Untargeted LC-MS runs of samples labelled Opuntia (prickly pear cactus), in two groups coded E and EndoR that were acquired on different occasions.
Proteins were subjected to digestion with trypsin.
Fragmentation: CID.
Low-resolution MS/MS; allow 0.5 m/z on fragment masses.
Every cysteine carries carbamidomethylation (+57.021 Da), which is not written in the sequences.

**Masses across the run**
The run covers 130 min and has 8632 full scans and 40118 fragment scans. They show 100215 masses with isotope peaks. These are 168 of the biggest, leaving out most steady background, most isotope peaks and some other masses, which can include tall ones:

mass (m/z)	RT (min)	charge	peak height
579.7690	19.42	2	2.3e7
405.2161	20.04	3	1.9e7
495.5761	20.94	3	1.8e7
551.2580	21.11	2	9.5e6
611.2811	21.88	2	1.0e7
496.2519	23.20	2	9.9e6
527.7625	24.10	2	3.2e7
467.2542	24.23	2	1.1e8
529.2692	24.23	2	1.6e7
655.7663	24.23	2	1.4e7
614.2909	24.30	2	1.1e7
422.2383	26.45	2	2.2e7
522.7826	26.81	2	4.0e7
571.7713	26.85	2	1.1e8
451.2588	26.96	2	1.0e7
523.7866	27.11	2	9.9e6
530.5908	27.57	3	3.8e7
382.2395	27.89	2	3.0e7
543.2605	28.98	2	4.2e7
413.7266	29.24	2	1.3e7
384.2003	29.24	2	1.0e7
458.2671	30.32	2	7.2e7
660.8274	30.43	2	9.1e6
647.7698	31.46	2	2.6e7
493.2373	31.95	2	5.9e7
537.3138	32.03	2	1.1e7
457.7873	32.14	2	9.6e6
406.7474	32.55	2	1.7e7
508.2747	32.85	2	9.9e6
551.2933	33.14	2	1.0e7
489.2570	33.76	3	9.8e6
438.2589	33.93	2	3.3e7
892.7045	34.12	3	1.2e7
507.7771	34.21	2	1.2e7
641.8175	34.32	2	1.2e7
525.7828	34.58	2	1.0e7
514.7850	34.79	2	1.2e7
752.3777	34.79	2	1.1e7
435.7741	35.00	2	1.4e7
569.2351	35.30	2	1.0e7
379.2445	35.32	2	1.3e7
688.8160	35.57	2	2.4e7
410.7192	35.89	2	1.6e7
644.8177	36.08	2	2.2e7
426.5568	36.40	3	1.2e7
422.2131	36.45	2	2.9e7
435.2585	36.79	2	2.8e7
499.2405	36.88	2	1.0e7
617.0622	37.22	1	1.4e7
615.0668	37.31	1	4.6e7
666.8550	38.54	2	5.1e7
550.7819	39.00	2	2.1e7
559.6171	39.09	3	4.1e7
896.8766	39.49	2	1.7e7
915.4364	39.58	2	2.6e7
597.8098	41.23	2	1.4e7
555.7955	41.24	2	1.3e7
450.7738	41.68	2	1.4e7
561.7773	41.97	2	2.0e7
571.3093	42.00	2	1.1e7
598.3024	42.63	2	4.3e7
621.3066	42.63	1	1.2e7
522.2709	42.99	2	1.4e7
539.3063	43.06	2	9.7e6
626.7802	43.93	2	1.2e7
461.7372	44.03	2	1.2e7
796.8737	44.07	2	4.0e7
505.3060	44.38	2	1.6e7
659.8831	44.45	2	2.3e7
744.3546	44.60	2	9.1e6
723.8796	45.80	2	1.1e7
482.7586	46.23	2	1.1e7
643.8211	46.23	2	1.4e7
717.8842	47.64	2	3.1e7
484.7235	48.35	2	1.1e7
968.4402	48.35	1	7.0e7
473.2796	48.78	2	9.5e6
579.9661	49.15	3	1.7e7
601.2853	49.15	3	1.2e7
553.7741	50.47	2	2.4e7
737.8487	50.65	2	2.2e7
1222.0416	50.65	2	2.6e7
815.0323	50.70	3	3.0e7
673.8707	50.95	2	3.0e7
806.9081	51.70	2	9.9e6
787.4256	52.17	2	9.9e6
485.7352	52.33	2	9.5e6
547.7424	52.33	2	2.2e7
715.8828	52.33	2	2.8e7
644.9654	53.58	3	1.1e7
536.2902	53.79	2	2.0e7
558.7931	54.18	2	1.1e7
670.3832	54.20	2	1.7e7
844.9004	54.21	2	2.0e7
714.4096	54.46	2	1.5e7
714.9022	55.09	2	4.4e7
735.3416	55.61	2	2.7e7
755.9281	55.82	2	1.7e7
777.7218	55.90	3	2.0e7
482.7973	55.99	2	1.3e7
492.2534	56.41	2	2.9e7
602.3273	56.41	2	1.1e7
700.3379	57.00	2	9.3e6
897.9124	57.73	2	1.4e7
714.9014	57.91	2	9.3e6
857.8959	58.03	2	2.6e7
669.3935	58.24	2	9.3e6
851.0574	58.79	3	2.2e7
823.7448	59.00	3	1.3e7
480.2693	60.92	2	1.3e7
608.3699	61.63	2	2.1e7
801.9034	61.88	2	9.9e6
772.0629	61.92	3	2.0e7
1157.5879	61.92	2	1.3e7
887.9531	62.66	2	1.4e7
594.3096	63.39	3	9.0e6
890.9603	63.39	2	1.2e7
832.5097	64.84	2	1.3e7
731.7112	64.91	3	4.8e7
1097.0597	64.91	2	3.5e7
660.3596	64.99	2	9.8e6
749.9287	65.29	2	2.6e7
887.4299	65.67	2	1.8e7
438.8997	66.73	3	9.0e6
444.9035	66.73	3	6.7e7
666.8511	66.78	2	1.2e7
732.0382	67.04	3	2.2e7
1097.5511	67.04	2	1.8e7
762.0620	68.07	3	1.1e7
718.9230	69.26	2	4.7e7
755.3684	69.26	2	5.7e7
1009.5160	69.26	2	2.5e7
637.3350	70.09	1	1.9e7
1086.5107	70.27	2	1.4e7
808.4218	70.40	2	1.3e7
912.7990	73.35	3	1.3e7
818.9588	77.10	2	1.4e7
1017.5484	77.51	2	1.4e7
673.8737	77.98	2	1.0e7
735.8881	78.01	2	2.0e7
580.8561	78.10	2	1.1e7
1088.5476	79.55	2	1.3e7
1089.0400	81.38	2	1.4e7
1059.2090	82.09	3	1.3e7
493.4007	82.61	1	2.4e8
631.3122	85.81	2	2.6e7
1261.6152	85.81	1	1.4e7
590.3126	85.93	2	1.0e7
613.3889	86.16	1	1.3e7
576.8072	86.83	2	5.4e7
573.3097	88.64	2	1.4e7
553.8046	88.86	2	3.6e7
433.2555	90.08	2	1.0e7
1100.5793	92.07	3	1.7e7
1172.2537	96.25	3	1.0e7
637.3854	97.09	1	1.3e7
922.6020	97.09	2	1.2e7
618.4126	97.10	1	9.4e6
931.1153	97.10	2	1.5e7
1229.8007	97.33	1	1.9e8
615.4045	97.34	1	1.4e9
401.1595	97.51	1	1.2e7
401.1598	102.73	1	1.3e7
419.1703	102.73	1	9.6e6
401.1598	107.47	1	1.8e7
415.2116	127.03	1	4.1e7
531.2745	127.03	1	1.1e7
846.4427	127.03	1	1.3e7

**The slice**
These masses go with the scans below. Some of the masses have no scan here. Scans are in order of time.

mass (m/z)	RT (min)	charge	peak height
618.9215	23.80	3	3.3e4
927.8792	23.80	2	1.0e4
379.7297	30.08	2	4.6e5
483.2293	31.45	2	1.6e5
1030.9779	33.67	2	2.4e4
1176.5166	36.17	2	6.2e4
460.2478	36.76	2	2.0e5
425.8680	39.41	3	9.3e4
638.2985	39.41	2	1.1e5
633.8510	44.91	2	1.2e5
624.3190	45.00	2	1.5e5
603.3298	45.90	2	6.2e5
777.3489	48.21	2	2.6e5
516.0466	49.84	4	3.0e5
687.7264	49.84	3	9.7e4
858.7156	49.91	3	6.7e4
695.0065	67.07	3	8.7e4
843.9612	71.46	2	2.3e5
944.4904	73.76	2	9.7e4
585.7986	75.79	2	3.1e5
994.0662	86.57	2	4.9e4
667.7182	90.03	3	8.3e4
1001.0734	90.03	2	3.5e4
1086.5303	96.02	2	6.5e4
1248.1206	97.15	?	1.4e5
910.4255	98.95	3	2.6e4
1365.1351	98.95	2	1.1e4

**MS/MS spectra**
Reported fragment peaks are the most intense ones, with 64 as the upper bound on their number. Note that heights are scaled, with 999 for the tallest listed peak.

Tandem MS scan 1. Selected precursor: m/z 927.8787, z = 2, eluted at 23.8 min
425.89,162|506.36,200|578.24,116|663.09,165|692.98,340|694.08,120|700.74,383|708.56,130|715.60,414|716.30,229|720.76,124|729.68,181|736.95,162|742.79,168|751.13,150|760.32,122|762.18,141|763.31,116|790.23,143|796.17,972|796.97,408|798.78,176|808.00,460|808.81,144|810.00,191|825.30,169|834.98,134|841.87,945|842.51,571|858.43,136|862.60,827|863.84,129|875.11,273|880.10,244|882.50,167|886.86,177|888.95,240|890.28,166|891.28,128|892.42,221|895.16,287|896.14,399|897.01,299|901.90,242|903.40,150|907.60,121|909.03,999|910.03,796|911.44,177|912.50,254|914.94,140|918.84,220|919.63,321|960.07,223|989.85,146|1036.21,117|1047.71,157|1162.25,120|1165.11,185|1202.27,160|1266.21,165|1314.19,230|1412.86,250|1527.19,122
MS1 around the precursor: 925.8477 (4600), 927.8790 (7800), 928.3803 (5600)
Suggested sequence: GDGVNSCEDIDECKEK
Estimated probability: 0.85
Close rivals: none in contention
Matched peaks:
425.89 b_5-NH3
663.09 y_10++
692.98 y_5
694.08 y_5 M+1
790.23 b_14++ or y_6-H2O
808.00 y_6
808.81 y_6 M+1
841.87 y_14++
918.84 parent-H2O++
919.63 parent-NH3++
1036.21 y_8
1162.25 b_11
1165.11 y_9

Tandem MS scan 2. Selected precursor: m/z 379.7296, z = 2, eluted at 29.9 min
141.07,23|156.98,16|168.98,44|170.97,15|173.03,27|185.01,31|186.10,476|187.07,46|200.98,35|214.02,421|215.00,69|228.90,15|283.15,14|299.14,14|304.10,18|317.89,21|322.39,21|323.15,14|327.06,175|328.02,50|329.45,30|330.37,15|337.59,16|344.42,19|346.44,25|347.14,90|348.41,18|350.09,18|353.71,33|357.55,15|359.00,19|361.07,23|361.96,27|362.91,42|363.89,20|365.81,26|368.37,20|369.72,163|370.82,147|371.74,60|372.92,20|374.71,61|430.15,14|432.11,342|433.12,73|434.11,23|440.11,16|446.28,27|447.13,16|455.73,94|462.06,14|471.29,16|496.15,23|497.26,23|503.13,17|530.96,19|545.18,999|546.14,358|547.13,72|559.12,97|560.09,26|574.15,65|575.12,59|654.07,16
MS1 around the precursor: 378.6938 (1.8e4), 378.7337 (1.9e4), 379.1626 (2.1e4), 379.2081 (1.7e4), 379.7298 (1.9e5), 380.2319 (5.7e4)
Suggested sequence: no peptide assigned

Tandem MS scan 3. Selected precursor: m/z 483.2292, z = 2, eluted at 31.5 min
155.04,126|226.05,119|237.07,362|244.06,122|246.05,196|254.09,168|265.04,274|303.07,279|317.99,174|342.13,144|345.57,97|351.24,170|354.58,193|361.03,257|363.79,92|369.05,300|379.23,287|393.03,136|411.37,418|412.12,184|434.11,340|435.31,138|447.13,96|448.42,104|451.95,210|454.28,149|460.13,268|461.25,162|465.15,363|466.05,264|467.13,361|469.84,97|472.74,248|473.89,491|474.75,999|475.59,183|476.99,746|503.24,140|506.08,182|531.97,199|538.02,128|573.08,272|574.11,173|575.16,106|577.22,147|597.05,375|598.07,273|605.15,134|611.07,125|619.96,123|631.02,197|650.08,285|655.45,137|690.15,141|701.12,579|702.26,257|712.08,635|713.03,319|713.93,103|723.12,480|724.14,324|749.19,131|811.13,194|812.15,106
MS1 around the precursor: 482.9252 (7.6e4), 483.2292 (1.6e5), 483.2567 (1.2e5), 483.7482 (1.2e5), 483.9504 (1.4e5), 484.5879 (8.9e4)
Suggested sequence: GPVDYMGAR
Estimated probability: 0.99
Close rivals: none in contention
Matched peaks:
155.04 b_2
226.05 a_3
246.05 y_2
254.09 b_3
303.07 y_3
369.05 b_4
434.11 y_4
473.89 parent-H2O++
597.05 y_5
712.08 y_6
713.03 y_6 M+1
811.13 y_7
812.15 y_7 M+1

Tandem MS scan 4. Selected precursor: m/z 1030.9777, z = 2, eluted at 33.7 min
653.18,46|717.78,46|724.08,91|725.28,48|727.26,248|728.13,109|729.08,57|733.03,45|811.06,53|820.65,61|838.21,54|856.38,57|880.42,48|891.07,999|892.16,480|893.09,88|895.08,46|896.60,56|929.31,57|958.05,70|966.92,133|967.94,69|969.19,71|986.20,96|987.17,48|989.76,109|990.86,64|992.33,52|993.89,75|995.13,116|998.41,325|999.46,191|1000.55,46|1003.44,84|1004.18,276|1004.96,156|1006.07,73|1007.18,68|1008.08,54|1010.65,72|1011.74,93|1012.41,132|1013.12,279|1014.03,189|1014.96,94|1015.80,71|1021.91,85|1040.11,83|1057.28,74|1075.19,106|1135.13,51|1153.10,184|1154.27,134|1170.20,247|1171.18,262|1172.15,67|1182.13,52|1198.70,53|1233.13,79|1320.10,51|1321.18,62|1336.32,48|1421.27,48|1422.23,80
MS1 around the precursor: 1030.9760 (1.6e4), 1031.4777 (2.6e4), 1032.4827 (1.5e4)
Suggested sequence: QIDNAQASSAALPSTNDDSR
Estimated probability: 0.90
Close rivals: none in contention
Matched peaks:
653.18 b_6-NH3
724.08 b_7-NH3
725.28 b_7-NH3 M+1
811.06 b_8-NH3
891.07 y_8
892.16 y_8 M+1
966.92 y_19++
969.19 b_10-NH3
986.20 b_10
1004.18 y_9
1021.91 parent-H2O++
1040.11 b_11-NH3
1075.19 y_10
1170.20 b_12
1336.32 b_14-H2O

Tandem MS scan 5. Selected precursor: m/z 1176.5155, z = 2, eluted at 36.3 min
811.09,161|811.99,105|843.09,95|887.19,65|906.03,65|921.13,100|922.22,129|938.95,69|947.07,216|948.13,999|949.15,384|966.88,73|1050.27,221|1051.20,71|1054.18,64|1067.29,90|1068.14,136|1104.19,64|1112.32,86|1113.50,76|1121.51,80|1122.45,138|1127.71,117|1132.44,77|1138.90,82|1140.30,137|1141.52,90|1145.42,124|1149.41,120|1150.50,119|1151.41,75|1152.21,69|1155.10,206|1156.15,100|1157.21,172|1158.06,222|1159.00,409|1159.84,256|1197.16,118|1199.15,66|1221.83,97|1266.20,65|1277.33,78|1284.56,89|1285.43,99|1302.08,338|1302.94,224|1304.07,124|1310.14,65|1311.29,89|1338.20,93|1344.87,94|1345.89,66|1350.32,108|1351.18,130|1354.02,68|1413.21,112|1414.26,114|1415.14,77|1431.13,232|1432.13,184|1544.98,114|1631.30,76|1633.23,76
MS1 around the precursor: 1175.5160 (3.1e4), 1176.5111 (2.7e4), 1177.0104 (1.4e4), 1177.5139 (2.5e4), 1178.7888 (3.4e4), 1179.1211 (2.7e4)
Suggested sequence: VKSEYNSLEFSEQCTNCEK
Estimated probability: 0.90
Close rivals: none in contention
Matched peaks:
811.09 y_6
811.99 y_6 M+1
921.13 b_8
938.95 y_7
1050.27 b_9
1068.14 y_8
1155.10 y_9
1156.15 y_9 M+1
1197.16 b_10
1266.20 b_11-H2O
1302.08 y_10
1302.94 y_10 M+1
1413.21 b_12 or y_11-H2O
1414.26 y_11-NH3
1415.14 y_11-NH3 M+1
1431.13 y_11
1432.13 y_11 M+1
1631.30 y_13

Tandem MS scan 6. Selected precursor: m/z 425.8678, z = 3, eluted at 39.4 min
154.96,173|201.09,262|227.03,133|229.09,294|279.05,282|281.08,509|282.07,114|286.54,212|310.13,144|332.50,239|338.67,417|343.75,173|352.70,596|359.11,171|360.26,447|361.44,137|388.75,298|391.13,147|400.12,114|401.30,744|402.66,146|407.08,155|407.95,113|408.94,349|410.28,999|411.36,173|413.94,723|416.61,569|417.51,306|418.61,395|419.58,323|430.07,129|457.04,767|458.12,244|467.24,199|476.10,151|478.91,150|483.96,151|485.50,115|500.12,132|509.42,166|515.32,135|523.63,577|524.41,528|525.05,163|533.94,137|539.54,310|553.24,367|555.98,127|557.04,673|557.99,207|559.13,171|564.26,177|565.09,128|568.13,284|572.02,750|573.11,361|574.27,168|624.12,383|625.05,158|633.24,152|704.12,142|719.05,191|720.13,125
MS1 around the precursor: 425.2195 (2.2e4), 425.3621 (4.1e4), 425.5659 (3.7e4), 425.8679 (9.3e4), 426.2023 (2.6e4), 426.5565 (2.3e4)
Suggested sequence: KPDTDFDFYK
Estimated probability: 0.99
Close rivals: none in contention
Matched peaks:
279.05 b_5++
310.13 y_2
352.70 b_6++
360.26 y_5++
410.28 b_7++
457.04 y_3
458.12 y_3 M+1
557.04 b_5
557.99 b_5 M+1
572.02 y_4
573.11 y_4 M+1
704.12 b_6
719.05 y_5

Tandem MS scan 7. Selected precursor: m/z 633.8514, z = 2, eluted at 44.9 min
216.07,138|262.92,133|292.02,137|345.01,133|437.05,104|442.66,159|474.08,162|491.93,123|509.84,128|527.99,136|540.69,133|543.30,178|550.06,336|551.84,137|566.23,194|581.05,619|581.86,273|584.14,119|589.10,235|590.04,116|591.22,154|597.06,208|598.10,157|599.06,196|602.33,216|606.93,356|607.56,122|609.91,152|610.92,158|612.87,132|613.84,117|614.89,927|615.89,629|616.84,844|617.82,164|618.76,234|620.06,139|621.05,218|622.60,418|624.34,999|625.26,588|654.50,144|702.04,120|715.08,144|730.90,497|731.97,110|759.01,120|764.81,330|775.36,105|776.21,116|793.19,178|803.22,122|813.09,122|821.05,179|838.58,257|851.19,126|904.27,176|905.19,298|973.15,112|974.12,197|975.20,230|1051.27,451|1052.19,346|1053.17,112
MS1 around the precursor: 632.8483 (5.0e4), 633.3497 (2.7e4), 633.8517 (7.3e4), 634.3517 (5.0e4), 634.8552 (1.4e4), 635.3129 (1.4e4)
Suggested sequence: SKFTTIDDVLK
Estimated probability: 0.99
Close rivals: none in contention
Matched peaks:
216.07 b_2
775.36 b_7-H2O
1051.27 y_9
1052.19 y_9 M+1

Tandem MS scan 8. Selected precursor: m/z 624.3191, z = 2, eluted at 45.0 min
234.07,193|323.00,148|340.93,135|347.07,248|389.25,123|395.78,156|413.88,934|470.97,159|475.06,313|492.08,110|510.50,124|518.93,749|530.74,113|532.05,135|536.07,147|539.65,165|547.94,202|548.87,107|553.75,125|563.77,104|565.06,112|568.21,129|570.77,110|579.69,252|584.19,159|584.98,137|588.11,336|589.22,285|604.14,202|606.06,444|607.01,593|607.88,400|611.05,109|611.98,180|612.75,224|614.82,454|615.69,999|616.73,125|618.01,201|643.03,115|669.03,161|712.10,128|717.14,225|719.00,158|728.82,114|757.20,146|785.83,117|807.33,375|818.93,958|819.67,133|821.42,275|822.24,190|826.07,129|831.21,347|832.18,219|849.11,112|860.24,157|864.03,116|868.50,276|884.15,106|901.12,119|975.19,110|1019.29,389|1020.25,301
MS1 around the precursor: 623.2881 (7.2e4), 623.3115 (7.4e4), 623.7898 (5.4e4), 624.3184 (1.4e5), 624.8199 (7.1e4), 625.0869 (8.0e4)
Suggested sequence: LDGMNELQISK
Estimated probability: 0.99
Close rivals: none in contention
Matched peaks:
234.07 y_2
347.07 y_3
475.06 y_4
588.11 y_5
614.82 parent-H2O++
643.03 b_6-NH3
717.14 y_6
831.21 y_7
832.18 y_7 M+1
884.15 b_8-NH3
901.12 b_8
1019.29 y_9
1020.25 y_9 M+1

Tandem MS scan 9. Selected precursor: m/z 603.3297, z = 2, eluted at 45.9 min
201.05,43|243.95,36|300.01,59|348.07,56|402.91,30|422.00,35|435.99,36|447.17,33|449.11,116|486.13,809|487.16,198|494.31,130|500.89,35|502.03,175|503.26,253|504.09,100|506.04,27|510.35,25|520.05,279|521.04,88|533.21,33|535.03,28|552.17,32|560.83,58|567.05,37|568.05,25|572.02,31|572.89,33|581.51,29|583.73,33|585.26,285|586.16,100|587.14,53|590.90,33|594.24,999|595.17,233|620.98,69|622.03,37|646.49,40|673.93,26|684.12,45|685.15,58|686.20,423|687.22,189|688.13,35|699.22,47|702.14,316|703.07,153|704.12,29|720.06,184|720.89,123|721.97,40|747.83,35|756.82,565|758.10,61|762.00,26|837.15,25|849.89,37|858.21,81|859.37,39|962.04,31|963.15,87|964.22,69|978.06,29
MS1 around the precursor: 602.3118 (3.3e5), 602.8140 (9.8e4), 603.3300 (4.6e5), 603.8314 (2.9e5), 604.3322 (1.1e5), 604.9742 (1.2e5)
Suggested sequence: AEFTATVPLTR
Estimated probability: 0.99
Close rivals: none in contention
Matched peaks:
201.05 b_2
348.07 b_3
449.11 b_4
486.13 y_4
487.16 y_4 M+1
494.31 y_9-H2O++
502.03 b_5-H2O
503.26 y_9++
520.05 b_5
521.04 b_5 M+1
585.26 y_5
586.16 y_5 M+1
594.24 parent-H2O++
620.98 b_6
622.03 b_6 M+1
686.20 y_6
687.22 y_6 M+1
702.14 b_7-H2O
703.07 b_7-H2O M+1
720.06 b_7
858.21 y_8
859.37 y_8 M+1

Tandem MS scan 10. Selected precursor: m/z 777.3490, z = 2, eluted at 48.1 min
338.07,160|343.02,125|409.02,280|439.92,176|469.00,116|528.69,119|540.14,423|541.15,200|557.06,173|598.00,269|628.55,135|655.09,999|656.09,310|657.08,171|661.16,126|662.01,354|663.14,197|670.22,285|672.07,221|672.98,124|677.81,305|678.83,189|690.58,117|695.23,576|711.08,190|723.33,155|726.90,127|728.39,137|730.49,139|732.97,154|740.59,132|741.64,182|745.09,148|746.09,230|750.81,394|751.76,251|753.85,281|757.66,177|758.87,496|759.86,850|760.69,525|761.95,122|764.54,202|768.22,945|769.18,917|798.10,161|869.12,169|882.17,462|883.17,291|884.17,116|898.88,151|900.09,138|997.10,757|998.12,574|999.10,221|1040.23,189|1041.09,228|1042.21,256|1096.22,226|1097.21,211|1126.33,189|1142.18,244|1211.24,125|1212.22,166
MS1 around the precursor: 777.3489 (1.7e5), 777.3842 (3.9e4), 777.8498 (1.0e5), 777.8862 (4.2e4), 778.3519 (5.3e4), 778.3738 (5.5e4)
Suggested sequence: VGADDVDNIDMAYR
Estimated probability: 0.99
Close rivals: none in contention
Matched peaks:
338.07 y_2
343.02 b_4
409.02 y_3
439.92 b_5-H2O
540.14 y_4
541.15 y_4 M+1
557.06 b_6
655.09 y_5
656.09 y_5 M+1
672.07 b_7
672.98 b_7 M+1
882.17 y_7
883.17 y_7 M+1
997.10 y_8
998.12 y_8 M+1
1096.22 y_9
1211.24 y_10

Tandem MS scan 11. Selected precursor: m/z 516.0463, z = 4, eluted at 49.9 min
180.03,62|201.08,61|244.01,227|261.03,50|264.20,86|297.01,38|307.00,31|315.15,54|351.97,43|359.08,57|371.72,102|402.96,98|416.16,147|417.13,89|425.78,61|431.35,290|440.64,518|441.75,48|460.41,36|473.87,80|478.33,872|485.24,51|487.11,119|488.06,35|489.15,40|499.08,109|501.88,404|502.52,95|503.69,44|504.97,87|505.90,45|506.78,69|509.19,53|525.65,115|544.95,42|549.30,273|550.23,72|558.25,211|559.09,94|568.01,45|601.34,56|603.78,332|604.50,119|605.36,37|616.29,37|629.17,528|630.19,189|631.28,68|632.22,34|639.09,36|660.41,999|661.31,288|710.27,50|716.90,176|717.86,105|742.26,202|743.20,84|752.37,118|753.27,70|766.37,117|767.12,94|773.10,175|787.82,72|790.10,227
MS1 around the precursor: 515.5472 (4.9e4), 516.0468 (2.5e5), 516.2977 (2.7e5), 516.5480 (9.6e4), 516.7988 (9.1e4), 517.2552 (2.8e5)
Suggested sequence: KPVASICHGQQILAAAGVLK
Estimated probability: 0.99
Close rivals: none in contention
Matched peaks:
244.01 y_5++
297.01 a_3
307.00 b_3-H2O
359.08 y_3
371.72 y_8++
402.96 b_11+++
416.16 y_4
440.64 b_12+++
478.33 b_13+++
487.11 y_5
488.06 y_5 M+1
501.88 b_14+++
525.65 b_15+++
549.30 b_16+++
558.25 y_6
559.09 y_6 M+1
603.78 b_11++
629.17 y_7
630.19 y_7 M+1
660.41 b_12++
716.90 b_13++
742.26 y_8
743.20 y_8 M+1
752.37 b_14++
787.82 b_15++
790.10 y_15++

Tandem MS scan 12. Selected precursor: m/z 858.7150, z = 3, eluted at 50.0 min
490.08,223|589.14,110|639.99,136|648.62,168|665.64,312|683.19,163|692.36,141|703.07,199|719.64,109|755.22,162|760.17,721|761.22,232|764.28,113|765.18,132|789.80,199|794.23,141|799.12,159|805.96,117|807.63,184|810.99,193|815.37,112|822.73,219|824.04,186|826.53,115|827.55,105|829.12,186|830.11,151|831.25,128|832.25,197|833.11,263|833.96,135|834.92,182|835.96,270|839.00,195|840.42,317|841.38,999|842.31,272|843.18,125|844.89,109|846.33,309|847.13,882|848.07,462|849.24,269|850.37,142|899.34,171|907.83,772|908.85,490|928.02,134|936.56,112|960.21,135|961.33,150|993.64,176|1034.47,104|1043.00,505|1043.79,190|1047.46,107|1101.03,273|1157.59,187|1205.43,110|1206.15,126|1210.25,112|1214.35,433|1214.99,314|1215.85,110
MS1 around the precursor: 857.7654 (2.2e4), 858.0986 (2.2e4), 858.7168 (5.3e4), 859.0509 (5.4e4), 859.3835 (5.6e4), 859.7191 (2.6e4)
Suggested sequence: HM[Oxidation]IYFEEDGASSGSSISGNVDDLK
Estimated probability: 0.99
Close rivals: none in contention
Matched peaks:
490.08 y_4
589.14 y_5
648.62 b_11++
683.19 y_14++ or b_12-H2O++
692.36 b_12++
703.07 y_6
760.17 y_7
761.22 y_7 M+1
764.28 b_14++
807.63 b_15++
847.13 y_8
848.07 y_8 M+1
907.83 b_17++
960.21 y_9
1043.00 b_20++
1047.46 y_10
1214.35 b_23++

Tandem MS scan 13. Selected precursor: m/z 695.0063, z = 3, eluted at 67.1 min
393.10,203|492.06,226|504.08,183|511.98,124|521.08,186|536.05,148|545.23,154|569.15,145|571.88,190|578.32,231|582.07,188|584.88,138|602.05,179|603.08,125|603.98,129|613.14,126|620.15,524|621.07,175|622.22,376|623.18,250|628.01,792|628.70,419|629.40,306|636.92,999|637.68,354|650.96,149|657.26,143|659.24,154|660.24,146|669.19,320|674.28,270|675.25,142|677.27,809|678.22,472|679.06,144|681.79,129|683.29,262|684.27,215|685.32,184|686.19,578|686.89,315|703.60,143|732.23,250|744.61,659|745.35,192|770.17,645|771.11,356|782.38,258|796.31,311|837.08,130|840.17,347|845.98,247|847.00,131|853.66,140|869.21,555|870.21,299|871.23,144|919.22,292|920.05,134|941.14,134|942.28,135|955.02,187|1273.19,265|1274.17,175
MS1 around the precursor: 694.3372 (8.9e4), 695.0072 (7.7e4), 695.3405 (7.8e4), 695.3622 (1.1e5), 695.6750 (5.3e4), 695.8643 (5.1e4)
Suggested sequence: LHLGDYQWETYGQVFAR
Estimated probability: 0.99
Close rivals: none in contention
Matched peaks:
393.10 y_3
492.06 y_4
536.05 b_5
571.88 b_9++
620.15 y_5
621.07 y_5 M+1
622.22 b_10++
628.70 y_10++
659.24 y_6-H2O
677.27 y_6
678.22 y_6 M+1
703.60 b_11++
732.23 b_12++
796.31 b_13++
840.17 y_7
845.98 b_14++
919.22 b_15++
941.14 y_8
955.02 b_16++

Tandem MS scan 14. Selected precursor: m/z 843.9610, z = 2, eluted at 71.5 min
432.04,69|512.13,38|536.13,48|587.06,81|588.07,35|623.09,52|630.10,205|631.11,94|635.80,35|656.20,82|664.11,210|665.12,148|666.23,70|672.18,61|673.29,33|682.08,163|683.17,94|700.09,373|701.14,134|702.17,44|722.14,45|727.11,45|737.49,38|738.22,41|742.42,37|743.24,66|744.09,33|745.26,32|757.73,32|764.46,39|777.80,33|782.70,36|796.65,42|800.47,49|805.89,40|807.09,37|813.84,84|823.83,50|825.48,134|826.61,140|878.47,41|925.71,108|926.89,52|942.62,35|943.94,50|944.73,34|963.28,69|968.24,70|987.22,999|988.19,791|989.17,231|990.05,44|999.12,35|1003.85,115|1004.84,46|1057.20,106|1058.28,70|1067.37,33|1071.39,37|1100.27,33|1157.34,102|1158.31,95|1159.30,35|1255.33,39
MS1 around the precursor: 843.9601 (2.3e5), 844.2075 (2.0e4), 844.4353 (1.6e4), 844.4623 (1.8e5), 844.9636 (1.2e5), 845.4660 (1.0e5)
Suggested sequence: LVESTGIPFLPTPMGK
Estimated probability: 0.90
Close rivals: LVDTTGIPFLPTPMGK (confidence 0.10)
Another sequence also explains some of the peaks.
Matched peaks, taking the likeliest candidate:
432.04 y_4
512.13 b_5-H2O
587.06 b_6
588.07 b_6 M+1
630.10 y_6
631.11 y_6 M+1
664.11 y_13-H2O++
672.18 a_7
682.08 b_7-H2O
683.17 b_7-H2O M+1
700.09 b_7
701.14 b_7 M+1
743.24 y_7
744.09 y_7 M+1
987.22 y_9
988.19 y_9 M+1
1057.20 b_10
1058.28 b_10 M+1
1100.27 y_10
1157.34 y_11
1255.33 b_12

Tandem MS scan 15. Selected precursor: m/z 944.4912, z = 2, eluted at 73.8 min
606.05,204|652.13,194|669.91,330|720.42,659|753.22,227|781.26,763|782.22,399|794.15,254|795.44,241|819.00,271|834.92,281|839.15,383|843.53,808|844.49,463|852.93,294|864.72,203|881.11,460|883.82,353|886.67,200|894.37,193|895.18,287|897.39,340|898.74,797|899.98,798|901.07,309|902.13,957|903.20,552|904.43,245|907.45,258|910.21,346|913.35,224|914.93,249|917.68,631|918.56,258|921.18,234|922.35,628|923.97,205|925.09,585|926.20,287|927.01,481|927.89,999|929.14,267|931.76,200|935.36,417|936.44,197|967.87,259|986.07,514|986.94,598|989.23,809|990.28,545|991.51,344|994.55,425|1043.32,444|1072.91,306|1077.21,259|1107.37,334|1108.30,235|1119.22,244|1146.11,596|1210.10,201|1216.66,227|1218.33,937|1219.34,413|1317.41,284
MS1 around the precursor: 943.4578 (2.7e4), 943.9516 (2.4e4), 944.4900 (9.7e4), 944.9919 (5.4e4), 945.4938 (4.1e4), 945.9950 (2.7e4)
Suggested sequence: DSPTGLVTQSPSIMDLVK
Estimated probability: 0.35
Close rivals: DSPTGIVTQSPSIMDLVK (confidence 0.10)
I/L variants: identical fragment masses.
Matched peaks, taking the likeliest candidate:
652.13 b_7-H2O
669.91 b_7
753.22 b_8-H2O
886.67 y_17++
902.13 y_8
903.20 y_8 M+1
935.36 parent-H2O++
986.07 b_10
989.23 y_9
990.28 y_9 M+1
1218.33 y_11
1219.34 y_11 M+1
1317.41 y_12

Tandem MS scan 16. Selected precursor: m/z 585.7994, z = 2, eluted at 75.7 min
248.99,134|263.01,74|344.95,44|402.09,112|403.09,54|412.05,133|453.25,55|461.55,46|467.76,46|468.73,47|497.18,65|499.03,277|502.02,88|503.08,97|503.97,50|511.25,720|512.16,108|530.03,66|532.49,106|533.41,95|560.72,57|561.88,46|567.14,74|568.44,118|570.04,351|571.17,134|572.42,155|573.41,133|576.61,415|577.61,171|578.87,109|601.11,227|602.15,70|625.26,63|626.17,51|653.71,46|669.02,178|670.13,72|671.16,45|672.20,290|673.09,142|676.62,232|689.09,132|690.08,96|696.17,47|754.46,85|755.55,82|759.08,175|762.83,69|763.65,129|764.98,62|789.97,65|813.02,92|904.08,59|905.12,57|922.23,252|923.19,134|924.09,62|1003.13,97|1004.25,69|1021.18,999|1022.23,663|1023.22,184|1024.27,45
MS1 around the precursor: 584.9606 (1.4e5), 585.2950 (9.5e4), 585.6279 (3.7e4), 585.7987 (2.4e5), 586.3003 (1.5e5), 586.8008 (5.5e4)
Suggested sequence: ILMGSVASYVM
Estimated probability: 0.99
Close rivals: none in contention
Matched peaks:
248.99 y_2
412.05 y_3
499.03 y_4
502.02 b_5
570.04 y_5
571.17 y_5 M+1
576.61 parent-H2O++
601.11 b_6
602.15 b_6 M+1
669.02 y_6
670.13 y_6 M+1
672.20 b_7
673.09 b_7 M+1
759.08 b_8
813.02 y_8
922.23 b_9
923.19 b_9 M+1
1021.18 b_10
1022.23 b_10 M+1

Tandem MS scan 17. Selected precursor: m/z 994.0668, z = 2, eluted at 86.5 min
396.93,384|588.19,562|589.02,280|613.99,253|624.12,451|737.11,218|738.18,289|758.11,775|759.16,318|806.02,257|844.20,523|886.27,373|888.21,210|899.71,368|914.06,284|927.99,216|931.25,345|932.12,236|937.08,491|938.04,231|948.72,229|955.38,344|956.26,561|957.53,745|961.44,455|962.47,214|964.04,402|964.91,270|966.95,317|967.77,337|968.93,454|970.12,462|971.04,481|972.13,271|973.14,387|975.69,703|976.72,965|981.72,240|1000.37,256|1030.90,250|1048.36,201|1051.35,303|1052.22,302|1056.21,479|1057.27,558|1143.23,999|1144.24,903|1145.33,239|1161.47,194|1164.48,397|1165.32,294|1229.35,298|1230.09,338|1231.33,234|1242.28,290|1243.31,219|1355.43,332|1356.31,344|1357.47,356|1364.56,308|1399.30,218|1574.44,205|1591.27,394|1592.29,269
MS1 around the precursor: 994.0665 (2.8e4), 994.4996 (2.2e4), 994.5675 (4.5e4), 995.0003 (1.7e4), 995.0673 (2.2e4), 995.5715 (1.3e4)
Suggested sequence: LFASNVLVSGLQGLGAEIAK
Estimated probability: 0.80
Close rivals: LFASNVLVSGIQGLGAEIAK (confidence 0.10)
I/L variants: identical fragment masses.
Matched peaks, taking the likeliest candidate:
588.19 y_6
589.02 y_6 M+1
613.99 b_6-H2O
758.11 y_8
759.16 y_8 M+1
844.20 b_8
886.27 y_9
914.06 b_9-NH3
931.25 b_9
932.12 b_9 M+1
1056.21 y_11
1143.23 y_12
1144.24 y_12 M+1
1229.35 b_12
1242.28 y_13
1243.31 y_13 M+1
1355.43 y_14
1356.31 y_14 M+1
1399.30 b_14

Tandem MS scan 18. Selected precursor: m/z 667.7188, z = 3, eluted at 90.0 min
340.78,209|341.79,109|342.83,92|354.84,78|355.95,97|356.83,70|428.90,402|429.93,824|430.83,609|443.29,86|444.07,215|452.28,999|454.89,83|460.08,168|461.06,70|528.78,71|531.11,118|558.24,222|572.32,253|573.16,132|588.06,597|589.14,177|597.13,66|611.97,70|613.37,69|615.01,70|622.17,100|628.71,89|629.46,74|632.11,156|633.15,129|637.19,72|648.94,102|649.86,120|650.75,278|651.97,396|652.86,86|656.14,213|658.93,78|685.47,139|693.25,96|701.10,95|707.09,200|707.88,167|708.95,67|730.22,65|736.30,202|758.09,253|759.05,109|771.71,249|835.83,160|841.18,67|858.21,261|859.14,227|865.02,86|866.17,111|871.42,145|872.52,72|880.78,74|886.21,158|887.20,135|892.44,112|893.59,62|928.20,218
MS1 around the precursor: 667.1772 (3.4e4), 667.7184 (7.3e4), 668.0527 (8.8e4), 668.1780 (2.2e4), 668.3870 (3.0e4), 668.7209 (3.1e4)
Suggested sequence: LFASNILVSGLQGLGAEIAK
Estimated probability: 0.99
Close rivals: none in contention
Matched peaks:
460.08 y_4
461.06 y_4 M+1
528.78 y_11++
531.11 y_5
558.24 b_11++
572.32 y_12++
588.06 y_6
589.14 y_6 M+1
622.17 b_12++ or y_13++
650.75 b_13++
701.10 y_7
707.09 b_14++
758.09 y_8
759.05 y_8 M+1
835.83 b_17++ or y_17++
841.18 b_8-NH3
858.21 b_8
886.21 y_9
892.44 b_18++

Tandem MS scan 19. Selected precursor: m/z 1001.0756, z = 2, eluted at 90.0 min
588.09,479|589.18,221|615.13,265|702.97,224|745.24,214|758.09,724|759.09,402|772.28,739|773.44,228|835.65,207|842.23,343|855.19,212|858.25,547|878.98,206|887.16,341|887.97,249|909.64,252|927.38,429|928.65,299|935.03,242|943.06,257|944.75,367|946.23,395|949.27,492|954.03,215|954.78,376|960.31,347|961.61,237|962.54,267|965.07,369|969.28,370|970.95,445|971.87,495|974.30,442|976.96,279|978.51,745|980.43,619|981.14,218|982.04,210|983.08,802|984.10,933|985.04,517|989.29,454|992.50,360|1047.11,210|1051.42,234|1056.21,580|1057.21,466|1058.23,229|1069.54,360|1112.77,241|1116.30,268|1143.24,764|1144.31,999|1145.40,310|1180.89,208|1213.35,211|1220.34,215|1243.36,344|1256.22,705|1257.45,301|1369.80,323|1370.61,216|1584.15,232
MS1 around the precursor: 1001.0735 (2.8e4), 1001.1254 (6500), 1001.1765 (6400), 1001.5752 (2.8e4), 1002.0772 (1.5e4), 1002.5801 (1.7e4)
Same neutral mass as scan 18, at another charge and at about the same time. Shared peaks include scan 18's b_8, y_6 and y_8.
Suggested sequence: LFASNILVSGLQGLGAEIAK
Estimated probability: 0.90
Close rivals: none in contention
Matched peaks:
588.09 y_6
589.18 y_6 M+1
758.09 y_8
858.25 b_8
1056.21 y_11
1057.21 y_11 M+1
1143.24 y_12
1243.36 b_12

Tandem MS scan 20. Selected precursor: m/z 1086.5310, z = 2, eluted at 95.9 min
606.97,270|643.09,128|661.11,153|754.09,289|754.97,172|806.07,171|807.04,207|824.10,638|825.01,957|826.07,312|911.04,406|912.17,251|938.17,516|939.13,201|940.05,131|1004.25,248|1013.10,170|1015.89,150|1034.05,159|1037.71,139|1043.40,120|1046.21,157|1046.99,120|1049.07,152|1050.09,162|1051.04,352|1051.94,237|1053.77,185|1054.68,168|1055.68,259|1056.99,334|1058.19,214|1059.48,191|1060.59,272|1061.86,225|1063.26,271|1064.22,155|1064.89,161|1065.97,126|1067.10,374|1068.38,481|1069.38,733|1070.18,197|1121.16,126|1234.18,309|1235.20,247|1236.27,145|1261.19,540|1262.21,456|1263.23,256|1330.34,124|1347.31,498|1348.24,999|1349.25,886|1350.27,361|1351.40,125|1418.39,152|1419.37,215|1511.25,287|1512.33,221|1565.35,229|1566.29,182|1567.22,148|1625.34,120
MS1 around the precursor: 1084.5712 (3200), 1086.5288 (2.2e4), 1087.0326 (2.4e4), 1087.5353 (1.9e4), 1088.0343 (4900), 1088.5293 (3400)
Suggested sequence: SFGQQIYSPLLLAFSEQDE
Estimated probability: 0.70
Close rivals: none in contention
Matched peaks:
606.97 y_5
643.09 b_6-H2O
661.11 b_6
754.09 y_6
754.97 y_6 M+1
806.07 b_7-H2O
807.04 b_7-NH3
824.10 b_7
825.01 y_7
826.07 y_7 M+1
911.04 b_8
912.17 b_8 M+1
938.17 y_8
939.13 y_8 M+1
1051.04 y_9
1051.94 y_9 M+1
1121.16 b_10
1234.18 b_11
1235.20 b_11 M+1
1261.19 y_11
1262.21 y_11 M+1
1330.34 b_12-NH3 or y_12-H2O
1347.31 b_12
1348.24 y_12
1349.25 y_12 M+1
1418.39 b_13
1511.25 y_13
1512.33 y_13 M+1
1565.35 b_14
1566.29 b_14 M+1

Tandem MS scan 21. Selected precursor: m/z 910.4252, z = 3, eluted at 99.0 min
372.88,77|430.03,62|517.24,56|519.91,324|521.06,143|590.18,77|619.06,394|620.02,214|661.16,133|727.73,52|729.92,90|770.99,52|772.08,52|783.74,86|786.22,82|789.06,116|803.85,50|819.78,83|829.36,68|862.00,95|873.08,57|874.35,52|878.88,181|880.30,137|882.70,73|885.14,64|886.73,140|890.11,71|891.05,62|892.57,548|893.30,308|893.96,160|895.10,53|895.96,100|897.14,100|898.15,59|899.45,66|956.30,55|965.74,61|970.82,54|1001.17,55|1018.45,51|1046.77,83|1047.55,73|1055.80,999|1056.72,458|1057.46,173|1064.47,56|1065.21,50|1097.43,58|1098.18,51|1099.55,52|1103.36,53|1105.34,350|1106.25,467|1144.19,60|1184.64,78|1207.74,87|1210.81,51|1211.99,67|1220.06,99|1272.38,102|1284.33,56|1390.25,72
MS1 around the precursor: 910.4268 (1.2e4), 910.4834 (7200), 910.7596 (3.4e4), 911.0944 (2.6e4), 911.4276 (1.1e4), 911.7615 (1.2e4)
Suggested sequence: [Gln->pyro-Glu]-QFGGFVSDYEVAEEASQLQADLAGSK
Estimated probability: 0.90
Close rivals: none in contention
Matched peaks:
372.88 b_4
519.91 b_5
521.06 b_5 M+1
590.18 y_6
619.06 b_6
661.16 y_7
772.08 y_8-NH3
789.06 y_8
970.82 b_18++
1046.77 y_20-H2O++
1055.80 y_20++
1105.34 y_21++
1207.74 y_23++
1210.81 b_23-H2O++
1220.06 b_23++

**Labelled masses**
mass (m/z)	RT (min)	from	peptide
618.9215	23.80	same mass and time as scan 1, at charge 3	GDGVNSCEDIDECKEK
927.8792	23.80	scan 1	GDGVNSCEDIDECKEK
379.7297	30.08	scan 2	unassigned
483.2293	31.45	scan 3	GPVDYMGAR
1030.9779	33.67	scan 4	QIDNAQASSAALPSTNDDSR
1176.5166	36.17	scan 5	VKSEYNSLEFSEQCTNCEK
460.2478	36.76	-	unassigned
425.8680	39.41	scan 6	KPDTDFDFYK
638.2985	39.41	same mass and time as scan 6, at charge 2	KPDTDFDFYK
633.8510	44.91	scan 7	SKFTTIDDVLK
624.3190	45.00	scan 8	LDGMNELQISK
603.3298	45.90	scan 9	AEFTATVPLTR
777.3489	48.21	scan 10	VGADDVDNIDMAYR
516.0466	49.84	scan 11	KPVASICHGQQILAAAGVLK
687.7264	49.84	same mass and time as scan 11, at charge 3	KPVASICHGQQILAAAGVLK
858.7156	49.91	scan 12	HM[Oxidation]IYFEEDGASSGSSISGNVDDLK
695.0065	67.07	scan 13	LHLGDYQWETYGQVFAR
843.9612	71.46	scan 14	LVESTGIPFLPTPMGK
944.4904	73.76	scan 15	DSPTGLVTQSPSIMDLVK (only a guess)
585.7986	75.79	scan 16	ILMGSVASYVM
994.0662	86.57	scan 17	LFASNVLVSGLQGLGAEIAK (I or L uncertain)
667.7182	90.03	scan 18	LFASNILVSGLQGLGAEIAK
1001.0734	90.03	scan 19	LFASNILVSGLQGLGAEIAK
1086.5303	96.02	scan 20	SFGQQIYSPLLLAFSEQDE (uncertain)
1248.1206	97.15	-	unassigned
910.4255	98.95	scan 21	[Gln->pyro-Glu]-QFGGFVSDYEVAEEASQLQADLAGSK
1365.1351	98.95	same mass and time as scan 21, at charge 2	[Gln->pyro-Glu]-QFGGFVSDYEVAEEASQLQADLAGSK